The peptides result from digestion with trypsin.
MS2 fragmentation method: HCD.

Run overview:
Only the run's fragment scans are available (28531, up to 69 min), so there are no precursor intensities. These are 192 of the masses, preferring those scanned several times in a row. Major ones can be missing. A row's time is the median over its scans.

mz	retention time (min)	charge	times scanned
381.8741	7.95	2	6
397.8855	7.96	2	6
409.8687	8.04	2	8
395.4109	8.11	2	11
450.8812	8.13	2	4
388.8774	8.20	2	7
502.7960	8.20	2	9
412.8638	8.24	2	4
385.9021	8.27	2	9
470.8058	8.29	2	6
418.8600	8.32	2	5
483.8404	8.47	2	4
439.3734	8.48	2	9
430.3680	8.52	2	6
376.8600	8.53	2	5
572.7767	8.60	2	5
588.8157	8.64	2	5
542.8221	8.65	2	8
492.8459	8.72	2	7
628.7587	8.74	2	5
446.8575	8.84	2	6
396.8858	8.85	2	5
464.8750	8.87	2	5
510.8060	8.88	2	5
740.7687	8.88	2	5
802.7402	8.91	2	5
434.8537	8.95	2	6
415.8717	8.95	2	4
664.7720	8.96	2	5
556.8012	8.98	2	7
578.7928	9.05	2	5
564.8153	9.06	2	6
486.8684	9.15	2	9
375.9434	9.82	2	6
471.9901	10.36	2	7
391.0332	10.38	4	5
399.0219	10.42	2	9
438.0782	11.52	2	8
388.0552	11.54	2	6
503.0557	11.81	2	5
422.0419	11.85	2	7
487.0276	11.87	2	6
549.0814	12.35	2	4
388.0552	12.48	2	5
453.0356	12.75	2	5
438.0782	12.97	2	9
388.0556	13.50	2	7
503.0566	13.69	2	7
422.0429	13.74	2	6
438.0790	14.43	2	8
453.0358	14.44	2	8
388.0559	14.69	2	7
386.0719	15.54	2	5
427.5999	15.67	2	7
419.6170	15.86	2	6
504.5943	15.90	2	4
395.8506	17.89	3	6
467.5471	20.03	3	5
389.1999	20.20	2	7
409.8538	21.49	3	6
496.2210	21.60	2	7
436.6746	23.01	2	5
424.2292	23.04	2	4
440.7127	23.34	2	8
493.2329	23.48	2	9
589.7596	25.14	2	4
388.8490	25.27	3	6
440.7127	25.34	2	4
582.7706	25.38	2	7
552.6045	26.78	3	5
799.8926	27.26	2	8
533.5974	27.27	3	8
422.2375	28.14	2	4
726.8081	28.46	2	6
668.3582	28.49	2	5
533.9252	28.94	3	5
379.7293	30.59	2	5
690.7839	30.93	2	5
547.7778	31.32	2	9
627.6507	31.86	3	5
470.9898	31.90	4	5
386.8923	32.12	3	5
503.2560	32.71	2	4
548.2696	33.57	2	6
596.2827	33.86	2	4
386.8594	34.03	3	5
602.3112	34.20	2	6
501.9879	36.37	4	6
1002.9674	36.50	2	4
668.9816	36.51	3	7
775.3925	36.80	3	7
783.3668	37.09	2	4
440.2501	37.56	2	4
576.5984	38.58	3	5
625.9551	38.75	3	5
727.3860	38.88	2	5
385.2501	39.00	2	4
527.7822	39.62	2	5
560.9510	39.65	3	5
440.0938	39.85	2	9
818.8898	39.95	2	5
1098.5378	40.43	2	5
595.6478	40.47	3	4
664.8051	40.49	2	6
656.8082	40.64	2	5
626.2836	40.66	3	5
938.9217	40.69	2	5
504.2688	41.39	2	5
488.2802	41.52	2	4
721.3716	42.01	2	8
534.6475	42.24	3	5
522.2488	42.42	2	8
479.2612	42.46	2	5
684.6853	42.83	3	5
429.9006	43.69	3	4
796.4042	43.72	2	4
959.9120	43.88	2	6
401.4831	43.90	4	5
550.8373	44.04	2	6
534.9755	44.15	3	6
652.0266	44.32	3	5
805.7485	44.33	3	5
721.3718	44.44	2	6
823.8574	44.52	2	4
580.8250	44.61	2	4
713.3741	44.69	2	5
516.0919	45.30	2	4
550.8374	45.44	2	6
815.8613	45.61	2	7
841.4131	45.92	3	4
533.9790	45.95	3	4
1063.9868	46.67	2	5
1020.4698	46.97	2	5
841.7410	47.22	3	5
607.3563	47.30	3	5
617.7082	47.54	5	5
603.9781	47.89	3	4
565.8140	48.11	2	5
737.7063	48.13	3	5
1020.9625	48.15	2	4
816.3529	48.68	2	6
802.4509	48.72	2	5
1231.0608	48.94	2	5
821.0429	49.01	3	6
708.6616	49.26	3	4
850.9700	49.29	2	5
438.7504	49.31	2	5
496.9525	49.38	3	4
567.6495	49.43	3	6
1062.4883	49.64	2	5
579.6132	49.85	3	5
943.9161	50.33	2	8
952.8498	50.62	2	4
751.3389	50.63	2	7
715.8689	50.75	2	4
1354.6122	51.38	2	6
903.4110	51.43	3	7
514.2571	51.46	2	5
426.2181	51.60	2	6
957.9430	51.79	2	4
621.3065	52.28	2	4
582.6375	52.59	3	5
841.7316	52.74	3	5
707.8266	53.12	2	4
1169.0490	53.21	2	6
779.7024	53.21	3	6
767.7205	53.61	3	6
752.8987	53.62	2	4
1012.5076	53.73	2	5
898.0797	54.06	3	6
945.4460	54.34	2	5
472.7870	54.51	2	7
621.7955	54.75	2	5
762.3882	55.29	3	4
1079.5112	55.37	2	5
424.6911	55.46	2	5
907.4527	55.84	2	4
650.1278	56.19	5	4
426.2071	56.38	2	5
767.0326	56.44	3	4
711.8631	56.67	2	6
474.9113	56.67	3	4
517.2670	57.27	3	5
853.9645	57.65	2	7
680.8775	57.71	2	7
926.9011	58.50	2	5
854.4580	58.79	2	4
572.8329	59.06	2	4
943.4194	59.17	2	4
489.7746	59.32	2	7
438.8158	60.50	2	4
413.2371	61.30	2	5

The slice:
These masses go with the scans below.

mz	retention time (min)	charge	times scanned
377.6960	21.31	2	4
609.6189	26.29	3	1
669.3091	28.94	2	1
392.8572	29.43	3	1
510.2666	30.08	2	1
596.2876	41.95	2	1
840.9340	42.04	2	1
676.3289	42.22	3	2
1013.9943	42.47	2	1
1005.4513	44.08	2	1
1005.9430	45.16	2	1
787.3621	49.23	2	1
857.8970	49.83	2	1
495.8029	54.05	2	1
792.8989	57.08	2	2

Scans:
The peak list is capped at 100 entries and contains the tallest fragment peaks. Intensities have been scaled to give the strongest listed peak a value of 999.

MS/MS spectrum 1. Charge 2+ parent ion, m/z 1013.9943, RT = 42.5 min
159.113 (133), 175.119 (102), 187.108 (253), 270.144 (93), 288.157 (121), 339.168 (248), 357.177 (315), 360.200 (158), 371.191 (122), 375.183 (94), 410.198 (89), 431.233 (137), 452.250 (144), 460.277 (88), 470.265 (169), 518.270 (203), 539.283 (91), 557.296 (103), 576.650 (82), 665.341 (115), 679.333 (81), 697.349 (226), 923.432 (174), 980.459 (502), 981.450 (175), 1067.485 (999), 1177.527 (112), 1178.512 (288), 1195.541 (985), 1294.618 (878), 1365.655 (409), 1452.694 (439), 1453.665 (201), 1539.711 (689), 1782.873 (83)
Peak labels: 175.12: y1; 360.20: y3; 431.23: y4; 518.27: y5; 665.34: y6; 923.43: y9; 980.46: y10; 1067.49: y11; 1195.54: y12; 1294.62: y13; 1365.66: y14; 1452.69: y15; 1539.71: y16; 187.11: b2; 288.16: b3; 375.18: b4; 1177.53: y12-H2O; 1178.51: y12-NH3; 270.14: b3-H2O; 357.18: b4-H2O; 470.27: b5-H2O; 557.30: b6-H2O; 159.11: a2
Match: SVTSLSSAVQSGGSNFSAGQR
Confidence: very high

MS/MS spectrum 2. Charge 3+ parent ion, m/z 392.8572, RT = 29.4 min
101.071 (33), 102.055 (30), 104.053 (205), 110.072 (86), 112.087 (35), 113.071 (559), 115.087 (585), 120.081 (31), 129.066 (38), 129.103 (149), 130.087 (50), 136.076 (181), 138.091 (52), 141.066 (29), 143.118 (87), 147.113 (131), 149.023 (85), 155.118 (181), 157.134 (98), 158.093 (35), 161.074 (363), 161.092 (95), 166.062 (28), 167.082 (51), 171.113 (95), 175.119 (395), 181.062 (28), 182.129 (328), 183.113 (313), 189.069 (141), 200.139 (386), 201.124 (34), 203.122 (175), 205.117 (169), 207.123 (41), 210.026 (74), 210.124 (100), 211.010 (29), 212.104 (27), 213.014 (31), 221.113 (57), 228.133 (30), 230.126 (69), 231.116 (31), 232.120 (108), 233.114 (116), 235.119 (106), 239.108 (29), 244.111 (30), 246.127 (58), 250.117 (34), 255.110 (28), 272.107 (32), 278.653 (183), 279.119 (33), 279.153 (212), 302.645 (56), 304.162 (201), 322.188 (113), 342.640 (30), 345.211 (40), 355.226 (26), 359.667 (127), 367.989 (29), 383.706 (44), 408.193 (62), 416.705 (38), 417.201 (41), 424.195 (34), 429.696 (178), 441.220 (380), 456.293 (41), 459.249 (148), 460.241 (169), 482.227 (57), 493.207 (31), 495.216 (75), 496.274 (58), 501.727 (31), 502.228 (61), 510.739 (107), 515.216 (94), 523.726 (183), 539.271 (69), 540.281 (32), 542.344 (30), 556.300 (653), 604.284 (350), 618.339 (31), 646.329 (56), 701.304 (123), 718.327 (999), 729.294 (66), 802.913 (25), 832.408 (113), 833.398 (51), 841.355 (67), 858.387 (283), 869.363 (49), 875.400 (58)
Peak labels: 175.12: y1; 304.16: y2; 441.22: y3; 221.11: y3++; 604.28: y4; 302.65: y4++; 718.33: y5; 359.67: y5++; 171.11: b2; 230.13: b4++; 501.73: b8++; 158.09: y1-NH3; 424.20: y3-NH3; 701.30: y5-NH3; 858.39: y6-NH3; 429.70: y6-NH3++; 495.22: y7-NH3++; 523.73: y8-NH3++; 143.12: a2; 102.06: Imm-E; 104.05: Imm-M; 110.07: Imm-H; 112.09: Imm-R-NH3; 136.08: Imm-Y
Match: LGMR[Deamidated]NYHER
Confidence: high

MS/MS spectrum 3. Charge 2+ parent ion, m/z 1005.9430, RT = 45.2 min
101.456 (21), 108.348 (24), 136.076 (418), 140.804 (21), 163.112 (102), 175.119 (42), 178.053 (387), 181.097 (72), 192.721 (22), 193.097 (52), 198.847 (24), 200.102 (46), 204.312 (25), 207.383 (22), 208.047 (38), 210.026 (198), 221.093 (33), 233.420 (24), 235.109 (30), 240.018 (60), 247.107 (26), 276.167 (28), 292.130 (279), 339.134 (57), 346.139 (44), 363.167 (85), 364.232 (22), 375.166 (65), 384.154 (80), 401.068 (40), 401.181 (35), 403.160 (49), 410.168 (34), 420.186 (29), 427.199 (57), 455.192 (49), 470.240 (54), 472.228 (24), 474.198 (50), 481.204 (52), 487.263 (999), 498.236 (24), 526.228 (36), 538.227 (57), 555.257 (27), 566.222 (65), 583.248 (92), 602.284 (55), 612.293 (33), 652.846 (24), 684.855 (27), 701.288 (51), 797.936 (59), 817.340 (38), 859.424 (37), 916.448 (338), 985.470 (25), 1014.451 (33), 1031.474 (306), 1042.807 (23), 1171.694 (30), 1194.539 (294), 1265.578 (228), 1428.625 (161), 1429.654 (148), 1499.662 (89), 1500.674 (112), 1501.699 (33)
Peak labels: 175.12: y1; 276.17: y2; 487.26: y4; 602.28: y5; 859.42: y8; 916.45: y9; 1031.47: y10; 1194.54: y11; 1265.58: y12; 1428.63: y13; 1499.66: y14; 221.09: b2; 384.15: b3; 583.25: b5; 817.34: b7; 470.24: y4-NH3; 1014.45: y10-NH3; 566.22: b5-NH3; 193.10: a2; 555.26: a5; 200.10: internal QA; 235.11: internal AY; 292.13: internal YQ; 363.17: internal YQA; 455.19: internal YYQ; 526.23: internal YYQA; 136.08: Imm-Y; 1500.67: y14 isotope
Match: GYYQAYAYN[Deamidated]GGSLDPNTR
Confidence: very high

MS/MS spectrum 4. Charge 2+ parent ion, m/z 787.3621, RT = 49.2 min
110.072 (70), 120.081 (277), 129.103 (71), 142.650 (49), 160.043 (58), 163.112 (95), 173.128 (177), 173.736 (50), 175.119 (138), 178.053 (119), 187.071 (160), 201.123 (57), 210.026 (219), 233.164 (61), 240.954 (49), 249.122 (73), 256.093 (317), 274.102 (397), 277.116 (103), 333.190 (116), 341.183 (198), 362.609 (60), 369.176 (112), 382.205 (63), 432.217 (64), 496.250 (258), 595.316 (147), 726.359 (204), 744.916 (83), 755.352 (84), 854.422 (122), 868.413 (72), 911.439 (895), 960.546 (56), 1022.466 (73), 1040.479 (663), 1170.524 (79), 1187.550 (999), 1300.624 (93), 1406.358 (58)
Peak labels: 175.12: y1; 333.19: y3; 496.25: y4; 595.32: y5; 726.36: y6; 854.42: y7; 911.44: y8; 1040.48: y9; 1187.55: y10; 1300.62: y11; 187.07: b2; 274.10: b3; 1022.47: y9-H2O; 1170.52: y10-NH3; 256.09: b3-H2O; 369.18: b4-H2O; 173.13: internal SI-CO; 201.12: internal SI; 249.12: internal FE-CO; 277.12: internal FE; 120.08: Imm-F
Match: ADSIFEGQMVYSAR
Confidence: high

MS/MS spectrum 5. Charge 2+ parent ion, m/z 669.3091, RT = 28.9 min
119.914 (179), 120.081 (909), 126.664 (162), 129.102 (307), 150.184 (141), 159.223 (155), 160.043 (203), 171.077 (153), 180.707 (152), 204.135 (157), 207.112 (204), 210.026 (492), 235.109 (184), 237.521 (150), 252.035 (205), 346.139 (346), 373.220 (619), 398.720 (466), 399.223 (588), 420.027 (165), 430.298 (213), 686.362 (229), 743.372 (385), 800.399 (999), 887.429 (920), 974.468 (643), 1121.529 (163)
Peak labels: 373.22: y3; 686.36: y7; 743.37: y8; 800.40: y9; 887.43: y10; 974.47: y11; 1121.53: y12; 346.14: b3-H2O; 207.11: internal SF-CO; 235.11: internal SF; 120.08: Imm-F
Match: ESFSSGGGGAQPTR
Confidence: very high

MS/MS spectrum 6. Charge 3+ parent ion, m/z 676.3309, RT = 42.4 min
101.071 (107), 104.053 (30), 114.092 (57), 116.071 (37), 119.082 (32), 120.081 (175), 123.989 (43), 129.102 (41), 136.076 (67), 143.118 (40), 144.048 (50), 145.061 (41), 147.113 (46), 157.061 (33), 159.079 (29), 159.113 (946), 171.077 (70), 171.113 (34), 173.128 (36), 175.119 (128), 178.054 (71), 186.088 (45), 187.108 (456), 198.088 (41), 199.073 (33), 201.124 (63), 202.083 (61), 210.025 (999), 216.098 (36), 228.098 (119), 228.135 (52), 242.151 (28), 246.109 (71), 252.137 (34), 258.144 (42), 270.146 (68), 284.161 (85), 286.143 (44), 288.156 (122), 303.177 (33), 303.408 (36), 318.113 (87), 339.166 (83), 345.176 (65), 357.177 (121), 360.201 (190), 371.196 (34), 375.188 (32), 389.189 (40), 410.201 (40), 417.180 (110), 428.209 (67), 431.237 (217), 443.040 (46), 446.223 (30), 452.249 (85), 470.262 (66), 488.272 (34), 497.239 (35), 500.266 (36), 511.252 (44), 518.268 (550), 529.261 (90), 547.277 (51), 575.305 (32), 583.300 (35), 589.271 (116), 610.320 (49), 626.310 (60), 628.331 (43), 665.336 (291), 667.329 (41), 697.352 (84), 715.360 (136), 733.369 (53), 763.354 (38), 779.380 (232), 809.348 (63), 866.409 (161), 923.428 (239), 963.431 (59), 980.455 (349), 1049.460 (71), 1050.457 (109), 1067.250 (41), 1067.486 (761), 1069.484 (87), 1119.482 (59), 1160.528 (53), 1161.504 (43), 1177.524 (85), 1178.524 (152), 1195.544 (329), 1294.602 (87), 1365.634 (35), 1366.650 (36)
The same neutral mass as scan 1, in a different charge state and at about the same time. Shared peaks include scan 1's y4, y5, y6, y9, y10, y11, y12 and y13.
Peak labels: 175.12: y1; 303.18: y2; 360.20: y3; 431.24: y4; 518.27: y5; 665.34: y6; 779.38: y7; 866.41: y8; 923.43: y9; 980.46: y10; 1067.49: y11; 1195.54: y12; 1294.60: y13; 187.11: b2; 288.16: b3; 375.19: b4; 488.27: b5; 575.31: b6; 733.37: b8; 963.43: y10-NH3; 1050.46: y11-NH3; 1178.52: y12-NH3; 589.27: y12-H2O++; 270.15: b3-H2O; 357.18: b4-H2O; 470.26: b5-H2O; 715.36: b8-H2O; 159.11: a2; 143.12: internal AV-CO; 145.06: internal SG; 171.11: internal AV; 173.13: internal VT-CO; 186.09: internal GQ; 198.09: internal QS-H2O; 201.12: internal VT; 202.08: internal SN; 216.10: internal QS; 228.10: internal SSA-H2O; 228.14: internal VQ; 246.11: internal SSA; 258.14: internal SAV; 345.18: internal SSAV; 101.07: Imm-Q; 120.08: Imm-F
Match: SVTSLSSAVQSGGSNFSAGQR
Confidence: very high

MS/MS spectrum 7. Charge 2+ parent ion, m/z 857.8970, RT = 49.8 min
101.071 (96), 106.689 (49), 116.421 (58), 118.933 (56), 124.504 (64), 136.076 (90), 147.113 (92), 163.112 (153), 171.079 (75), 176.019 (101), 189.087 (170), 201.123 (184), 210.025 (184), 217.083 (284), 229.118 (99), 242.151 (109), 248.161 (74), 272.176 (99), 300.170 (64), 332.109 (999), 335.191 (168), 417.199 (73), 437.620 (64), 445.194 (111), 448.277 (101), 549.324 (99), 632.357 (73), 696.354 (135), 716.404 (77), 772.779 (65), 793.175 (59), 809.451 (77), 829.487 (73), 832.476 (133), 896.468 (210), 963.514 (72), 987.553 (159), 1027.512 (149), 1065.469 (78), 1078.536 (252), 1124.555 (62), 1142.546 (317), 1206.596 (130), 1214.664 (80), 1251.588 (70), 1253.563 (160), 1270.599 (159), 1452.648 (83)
Peak labels: 147.11: y1; 248.16: y2; 335.19: y3; 448.28: y4; 549.32: y5; 696.35: y6; 809.45: y7; 896.47: y8; 1027.51: y9; 1142.55: y10; 1270.60: y11; 217.08: b2; 332.11: b3; 445.19: b4; 632.36: y6-CH4SO; 832.48: y8-CH4SO; 963.51: y9-CH4SO; 1206.60: y11-CH4SO; 1253.56: y11-NH3; 189.09: a2; 417.20: a4; 201.12: internal SL; 229.12: internal DL; 242.15: internal LQ; 101.07: Imm-Q
Match: SEDLQDMSLM[Oxidation]TLSTK
Confidence: very high

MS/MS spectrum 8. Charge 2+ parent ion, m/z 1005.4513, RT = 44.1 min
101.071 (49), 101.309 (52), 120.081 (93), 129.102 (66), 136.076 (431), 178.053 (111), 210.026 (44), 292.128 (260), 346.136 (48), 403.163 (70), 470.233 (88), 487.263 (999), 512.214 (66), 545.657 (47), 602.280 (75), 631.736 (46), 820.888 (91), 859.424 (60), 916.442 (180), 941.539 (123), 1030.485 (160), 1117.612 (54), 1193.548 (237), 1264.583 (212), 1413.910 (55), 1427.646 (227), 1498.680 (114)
Compared with scan 3, this peptide measures about 0.98 Da lighter. Shared peaks include that scan's y4, y5, y8 and y9. Moved by the same mass: that scan's y10 to 1030.49, y11 to 1193.55, y12 to 1264.58, y13 to 1427.65, y14 to 1498.68.
Peak labels: 487.26: y4; 602.28: y5; 859.42: y8; 916.44: y9; 1030.49: y10; 1193.55: y11; 1264.58: y12; 1427.65: y13; 1498.68: y14; 512.21: b4; 470.23: y4-NH3; 292.13: internal YQ; 101.07: Imm-Q; 136.08: Imm-Y
Match: GYYQAYAYNGGSLDPNTR
Confidence: very high

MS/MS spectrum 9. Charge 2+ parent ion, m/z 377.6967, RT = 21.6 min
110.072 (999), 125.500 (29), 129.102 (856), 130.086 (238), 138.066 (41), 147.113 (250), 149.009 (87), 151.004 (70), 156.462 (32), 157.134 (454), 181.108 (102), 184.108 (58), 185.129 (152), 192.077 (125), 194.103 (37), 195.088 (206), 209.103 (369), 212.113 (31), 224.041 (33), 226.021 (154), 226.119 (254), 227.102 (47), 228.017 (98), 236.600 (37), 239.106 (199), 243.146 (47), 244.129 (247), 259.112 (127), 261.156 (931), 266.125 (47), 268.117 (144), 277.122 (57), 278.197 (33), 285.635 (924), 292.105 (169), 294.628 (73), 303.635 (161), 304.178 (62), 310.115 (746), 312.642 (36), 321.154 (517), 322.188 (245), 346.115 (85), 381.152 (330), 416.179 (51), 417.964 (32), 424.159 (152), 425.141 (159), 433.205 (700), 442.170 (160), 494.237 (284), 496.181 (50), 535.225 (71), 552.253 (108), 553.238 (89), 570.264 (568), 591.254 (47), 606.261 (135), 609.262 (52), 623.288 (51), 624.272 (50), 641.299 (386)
Peak labels: 147.11: y1; 261.16: y2; 433.21: y4; 570.26: y5; 285.64: y5++; 641.30: y6; 321.15: y6++; 185.13: b2; 322.19: b3; 494.24: b5; 129.10: y1-H2O; 130.09: y1-NH3; 243.15: y2-H2O; 244.13: y2-NH3; 416.18: y4-NH3; 552.25: y5-H2O; 553.24: y5-NH3; 277.12: y5-NH3++; 623.29: y6-H2O; 624.27: y6-NH3; 312.64: y6-NH3++; 304.18: b3-H2O; 591.25: b6-NH3; 157.13: a2; 181.11: internal AH-CO; 195.09: internal HG; 209.10: internal AH; 266.13: internal AHG; 310.12: internal HGD; 381.15: internal AHGD; 424.16: internal HGDN; 110.07: Imm-H
Match: IAHGDNK
Confidence: high

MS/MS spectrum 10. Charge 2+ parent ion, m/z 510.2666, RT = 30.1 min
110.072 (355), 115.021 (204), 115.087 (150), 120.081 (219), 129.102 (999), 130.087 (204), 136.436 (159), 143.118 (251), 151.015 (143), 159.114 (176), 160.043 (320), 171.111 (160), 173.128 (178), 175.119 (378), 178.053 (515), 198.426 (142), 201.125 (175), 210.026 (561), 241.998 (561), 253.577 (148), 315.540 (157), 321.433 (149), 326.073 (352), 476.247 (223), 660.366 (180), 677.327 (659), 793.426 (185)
Peak labels: none made
Match: unidentified

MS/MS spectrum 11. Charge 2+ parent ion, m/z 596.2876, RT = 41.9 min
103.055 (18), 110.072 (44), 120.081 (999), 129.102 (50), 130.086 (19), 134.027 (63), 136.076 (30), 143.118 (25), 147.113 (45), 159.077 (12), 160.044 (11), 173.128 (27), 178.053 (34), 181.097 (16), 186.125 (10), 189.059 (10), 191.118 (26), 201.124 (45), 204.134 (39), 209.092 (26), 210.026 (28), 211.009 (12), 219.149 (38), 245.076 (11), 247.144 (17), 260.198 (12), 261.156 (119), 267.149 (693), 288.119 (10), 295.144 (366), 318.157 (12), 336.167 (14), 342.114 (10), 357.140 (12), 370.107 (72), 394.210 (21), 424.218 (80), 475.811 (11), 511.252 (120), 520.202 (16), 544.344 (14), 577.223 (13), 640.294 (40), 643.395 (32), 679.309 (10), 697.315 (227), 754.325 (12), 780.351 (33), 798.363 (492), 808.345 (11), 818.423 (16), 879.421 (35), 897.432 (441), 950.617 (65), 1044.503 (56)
Peak labels: 147.11: y1; 204.13: y2; 261.16: y3; 424.22: y4; 511.25: y5; 640.29: y6; 697.32: y7; 798.36: y8; 897.43: y9; 1044.50: y10; 295.14: b2; 394.21: b3; 129.10: y1-H2O; 130.09: y1-NH3; 186.13: y2-H2O; 679.31: y7-H2O; 780.35: y8-H2O; 879.42: y9-H2O; 267.15: a2; 159.08: internal TG; 173.13: internal VT-CO; 201.12: internal VT; 219.15: internal FV-CO; 247.14: internal FV; 288.12: internal TGE; 120.08: Imm-F; 136.08: Imm-Y
Match: FFVTGESYGGK
Confidence: very high

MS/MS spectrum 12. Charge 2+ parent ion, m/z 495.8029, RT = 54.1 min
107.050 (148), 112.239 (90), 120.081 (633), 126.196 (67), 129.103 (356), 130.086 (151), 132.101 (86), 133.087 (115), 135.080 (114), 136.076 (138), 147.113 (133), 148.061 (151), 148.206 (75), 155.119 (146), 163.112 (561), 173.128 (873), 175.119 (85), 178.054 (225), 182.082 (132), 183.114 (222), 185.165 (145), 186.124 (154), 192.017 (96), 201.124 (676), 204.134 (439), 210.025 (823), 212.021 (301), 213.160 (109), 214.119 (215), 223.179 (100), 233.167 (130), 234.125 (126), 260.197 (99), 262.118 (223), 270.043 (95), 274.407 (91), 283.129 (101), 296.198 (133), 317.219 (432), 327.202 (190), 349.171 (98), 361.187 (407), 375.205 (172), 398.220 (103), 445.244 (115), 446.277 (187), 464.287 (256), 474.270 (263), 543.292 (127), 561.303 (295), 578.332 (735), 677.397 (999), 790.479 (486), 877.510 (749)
Peak labels: 147.11: y1; 204.13: y2; 317.22: y3; 464.29: y4; 578.33: y5; 677.40: y6; 790.48: y7; 877.51: y8; 201.12: b2; 129.10: y1-H2O; 130.09: y1-NH3; 186.12: y2-H2O; 446.28: y4-H2O; 561.30: y5-NH3; 183.11: b2-H2O; 296.20: b3-H2O; 173.13: a2; 185.17: internal IV-CO; 213.16: internal IV; 214.12: internal VN; 234.13: internal NF-CO; 262.12: internal NF; 327.20: internal IVN; 361.19: internal VNF; 375.21: internal NFI; 474.27: internal IVNF; 120.08: Imm-F
Match: LSIVNFIGK
Confidence: very high

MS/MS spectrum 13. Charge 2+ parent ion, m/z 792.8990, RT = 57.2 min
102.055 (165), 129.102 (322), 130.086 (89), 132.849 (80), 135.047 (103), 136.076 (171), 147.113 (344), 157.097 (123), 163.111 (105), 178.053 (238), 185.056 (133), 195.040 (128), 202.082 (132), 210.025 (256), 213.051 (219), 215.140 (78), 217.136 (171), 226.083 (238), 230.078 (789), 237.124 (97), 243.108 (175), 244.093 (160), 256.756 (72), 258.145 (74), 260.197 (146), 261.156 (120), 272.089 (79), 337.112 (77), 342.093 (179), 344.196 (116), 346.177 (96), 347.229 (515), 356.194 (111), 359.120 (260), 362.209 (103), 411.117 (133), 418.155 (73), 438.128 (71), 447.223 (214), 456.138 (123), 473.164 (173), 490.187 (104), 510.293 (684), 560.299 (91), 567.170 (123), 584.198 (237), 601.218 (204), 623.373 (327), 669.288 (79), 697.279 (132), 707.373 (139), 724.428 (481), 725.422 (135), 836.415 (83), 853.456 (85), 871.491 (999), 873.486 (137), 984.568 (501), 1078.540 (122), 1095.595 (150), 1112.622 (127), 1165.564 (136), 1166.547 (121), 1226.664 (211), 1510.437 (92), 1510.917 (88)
Peak labels: 147.11: y1; 260.20: y2; 347.23: y3; 510.29: y4; 623.37: y5; 724.43: y6; 871.49: y7; 984.57: y8; 1112.62: y9; 1226.66: y10; 230.08: b2; 359.12: b3; 473.16: b4; 601.22: b5; 129.10: y1-H2O; 130.09: y1-NH3; 1095.60: y9-NH3; 213.05: b2-NH3; 342.09: b3-NH3; 456.14: b4-NH3; 584.20: b5-NH3; 697.28: b6-NH3; 202.08: a2; 215.14: internal TI; 226.08: internal NE-H2O; 243.11: internal NQ; 244.09: internal NE; 344.20: internal IFT-H2O; 356.19: internal NQI; 362.21: internal IFT; 102.06: Imm-E; 136.08: Imm-Y
Match: DNENQIFTIYSIK
Confidence: very high

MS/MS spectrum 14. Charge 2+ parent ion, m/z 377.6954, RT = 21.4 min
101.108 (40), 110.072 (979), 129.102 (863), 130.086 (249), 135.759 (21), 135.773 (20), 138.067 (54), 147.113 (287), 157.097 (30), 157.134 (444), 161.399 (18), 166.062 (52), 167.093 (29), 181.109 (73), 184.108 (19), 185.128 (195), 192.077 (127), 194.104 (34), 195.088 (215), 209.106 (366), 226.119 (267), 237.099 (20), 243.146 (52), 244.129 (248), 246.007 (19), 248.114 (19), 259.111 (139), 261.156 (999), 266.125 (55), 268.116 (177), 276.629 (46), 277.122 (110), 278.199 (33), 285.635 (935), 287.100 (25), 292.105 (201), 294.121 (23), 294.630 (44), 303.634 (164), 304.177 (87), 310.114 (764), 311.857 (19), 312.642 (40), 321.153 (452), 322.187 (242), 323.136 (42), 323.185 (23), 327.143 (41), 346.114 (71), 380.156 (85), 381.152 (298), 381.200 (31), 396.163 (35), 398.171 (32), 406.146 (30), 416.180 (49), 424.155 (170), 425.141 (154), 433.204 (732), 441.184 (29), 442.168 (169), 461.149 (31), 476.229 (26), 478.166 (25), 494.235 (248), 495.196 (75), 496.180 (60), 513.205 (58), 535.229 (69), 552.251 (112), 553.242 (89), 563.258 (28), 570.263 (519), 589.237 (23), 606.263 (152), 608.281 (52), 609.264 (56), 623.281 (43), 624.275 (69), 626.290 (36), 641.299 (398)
The same precursor as scan 9 and at about the same time. Shared peaks include scan 9's b5, y1, y2, y4, y5, y5++, y6 and y6++.
Peak labels: 147.11: y1; 261.16: y2; 433.20: y4; 570.26: y5; 285.64: y5++; 641.30: y6; 321.15: y6++; 185.13: b2; 322.19: b3; 494.24: b5; 608.28: b6; 129.10: y1-H2O; 130.09: y1-NH3; 243.15: y2-H2O; 244.13: y2-NH3; 416.18: y4-NH3; 552.25: y5-H2O; 276.63: y5-H2O++; 277.12: y5-NH3++; 624.28: y6-NH3; 312.64: y6-NH3++; 304.18: b3-H2O; 476.23: b5-H2O; 157.13: a2; 167.09: internal HG-CO; 195.09: internal HG; 266.13: internal AHG; 287.10: internal GDN; 310.11: internal HGD; 381.15: internal AHGD; 424.16: internal HGDN; 101.11: Imm-K; 110.07: Imm-H
Match: IAHGDNK
Confidence: high

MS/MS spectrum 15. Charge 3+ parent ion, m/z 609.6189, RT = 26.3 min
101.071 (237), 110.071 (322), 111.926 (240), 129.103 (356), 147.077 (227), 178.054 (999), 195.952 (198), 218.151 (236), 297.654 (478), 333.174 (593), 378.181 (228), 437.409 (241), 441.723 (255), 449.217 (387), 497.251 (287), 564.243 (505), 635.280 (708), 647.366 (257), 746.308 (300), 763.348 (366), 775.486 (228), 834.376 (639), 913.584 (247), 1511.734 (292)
Peak labels: 218.15: y2; 378.18: y3; 449.22: y4; 564.24: y5; 635.28: y6; 763.35: y7; 834.38: y8; 297.65: b5++; 333.17: b6++; 129.10: y1-H2O; 746.31: y7-NH3; 101.07: Imm-Q; 110.07: Imm-H
Match: NKDVHAAEQAQADAC[Carbamidomethyl]AK
Confidence: very high

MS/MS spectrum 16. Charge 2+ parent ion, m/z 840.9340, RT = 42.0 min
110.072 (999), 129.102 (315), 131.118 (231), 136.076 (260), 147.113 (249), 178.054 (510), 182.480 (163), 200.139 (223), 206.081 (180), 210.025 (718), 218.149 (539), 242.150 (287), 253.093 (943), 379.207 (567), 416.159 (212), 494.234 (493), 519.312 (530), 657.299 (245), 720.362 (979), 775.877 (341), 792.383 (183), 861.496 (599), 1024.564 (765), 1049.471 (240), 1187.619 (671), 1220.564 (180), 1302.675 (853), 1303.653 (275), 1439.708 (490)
Peak labels: 147.11: y1; 218.15: y2; 519.31: y5; 861.50: y9; 1024.56: y10; 1187.62: y11; 1302.68: y12; 1439.71: y13; 720.36: y13++; 242.15: b2; 379.21: b3; 494.23: b4; 657.30: b5; 1049.47: b9; 129.10: y1-H2O; 200.14: y2-H2O; 775.88: y14-NH3++; 253.09: internal HD; 110.07: Imm-H; 136.08: Imm-Y
Match: IQHDYYGTAISTLAK
Confidence: very high

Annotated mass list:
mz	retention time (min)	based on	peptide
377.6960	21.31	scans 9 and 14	IAHGDNK
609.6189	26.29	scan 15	NKDVHAAEQAQADAC[Carbamidomethyl]AK
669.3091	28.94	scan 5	ESFSSGGGGAQPTR
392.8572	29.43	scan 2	LGMR[Deamidated]NYHER
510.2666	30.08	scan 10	not assigned
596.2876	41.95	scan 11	FFVTGESYGGK
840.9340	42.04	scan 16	IQHDYYGTAISTLAK
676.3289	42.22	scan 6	SVTSLSSAVQSGGSNFSAGQR
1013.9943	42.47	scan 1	SVTSLSSAVQSGGSNFSAGQR
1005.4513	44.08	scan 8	GYYQAYAYNGGSLDPNTR
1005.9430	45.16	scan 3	GYYQAYAYN[Deamidated]GGSLDPNTR
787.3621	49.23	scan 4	ADSIFEGQMVYSAR
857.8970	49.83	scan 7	SEDLQDMSLM[Oxidation]TLSTK
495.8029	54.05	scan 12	LSIVNFIGK
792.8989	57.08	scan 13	DNENQIFTIYSIK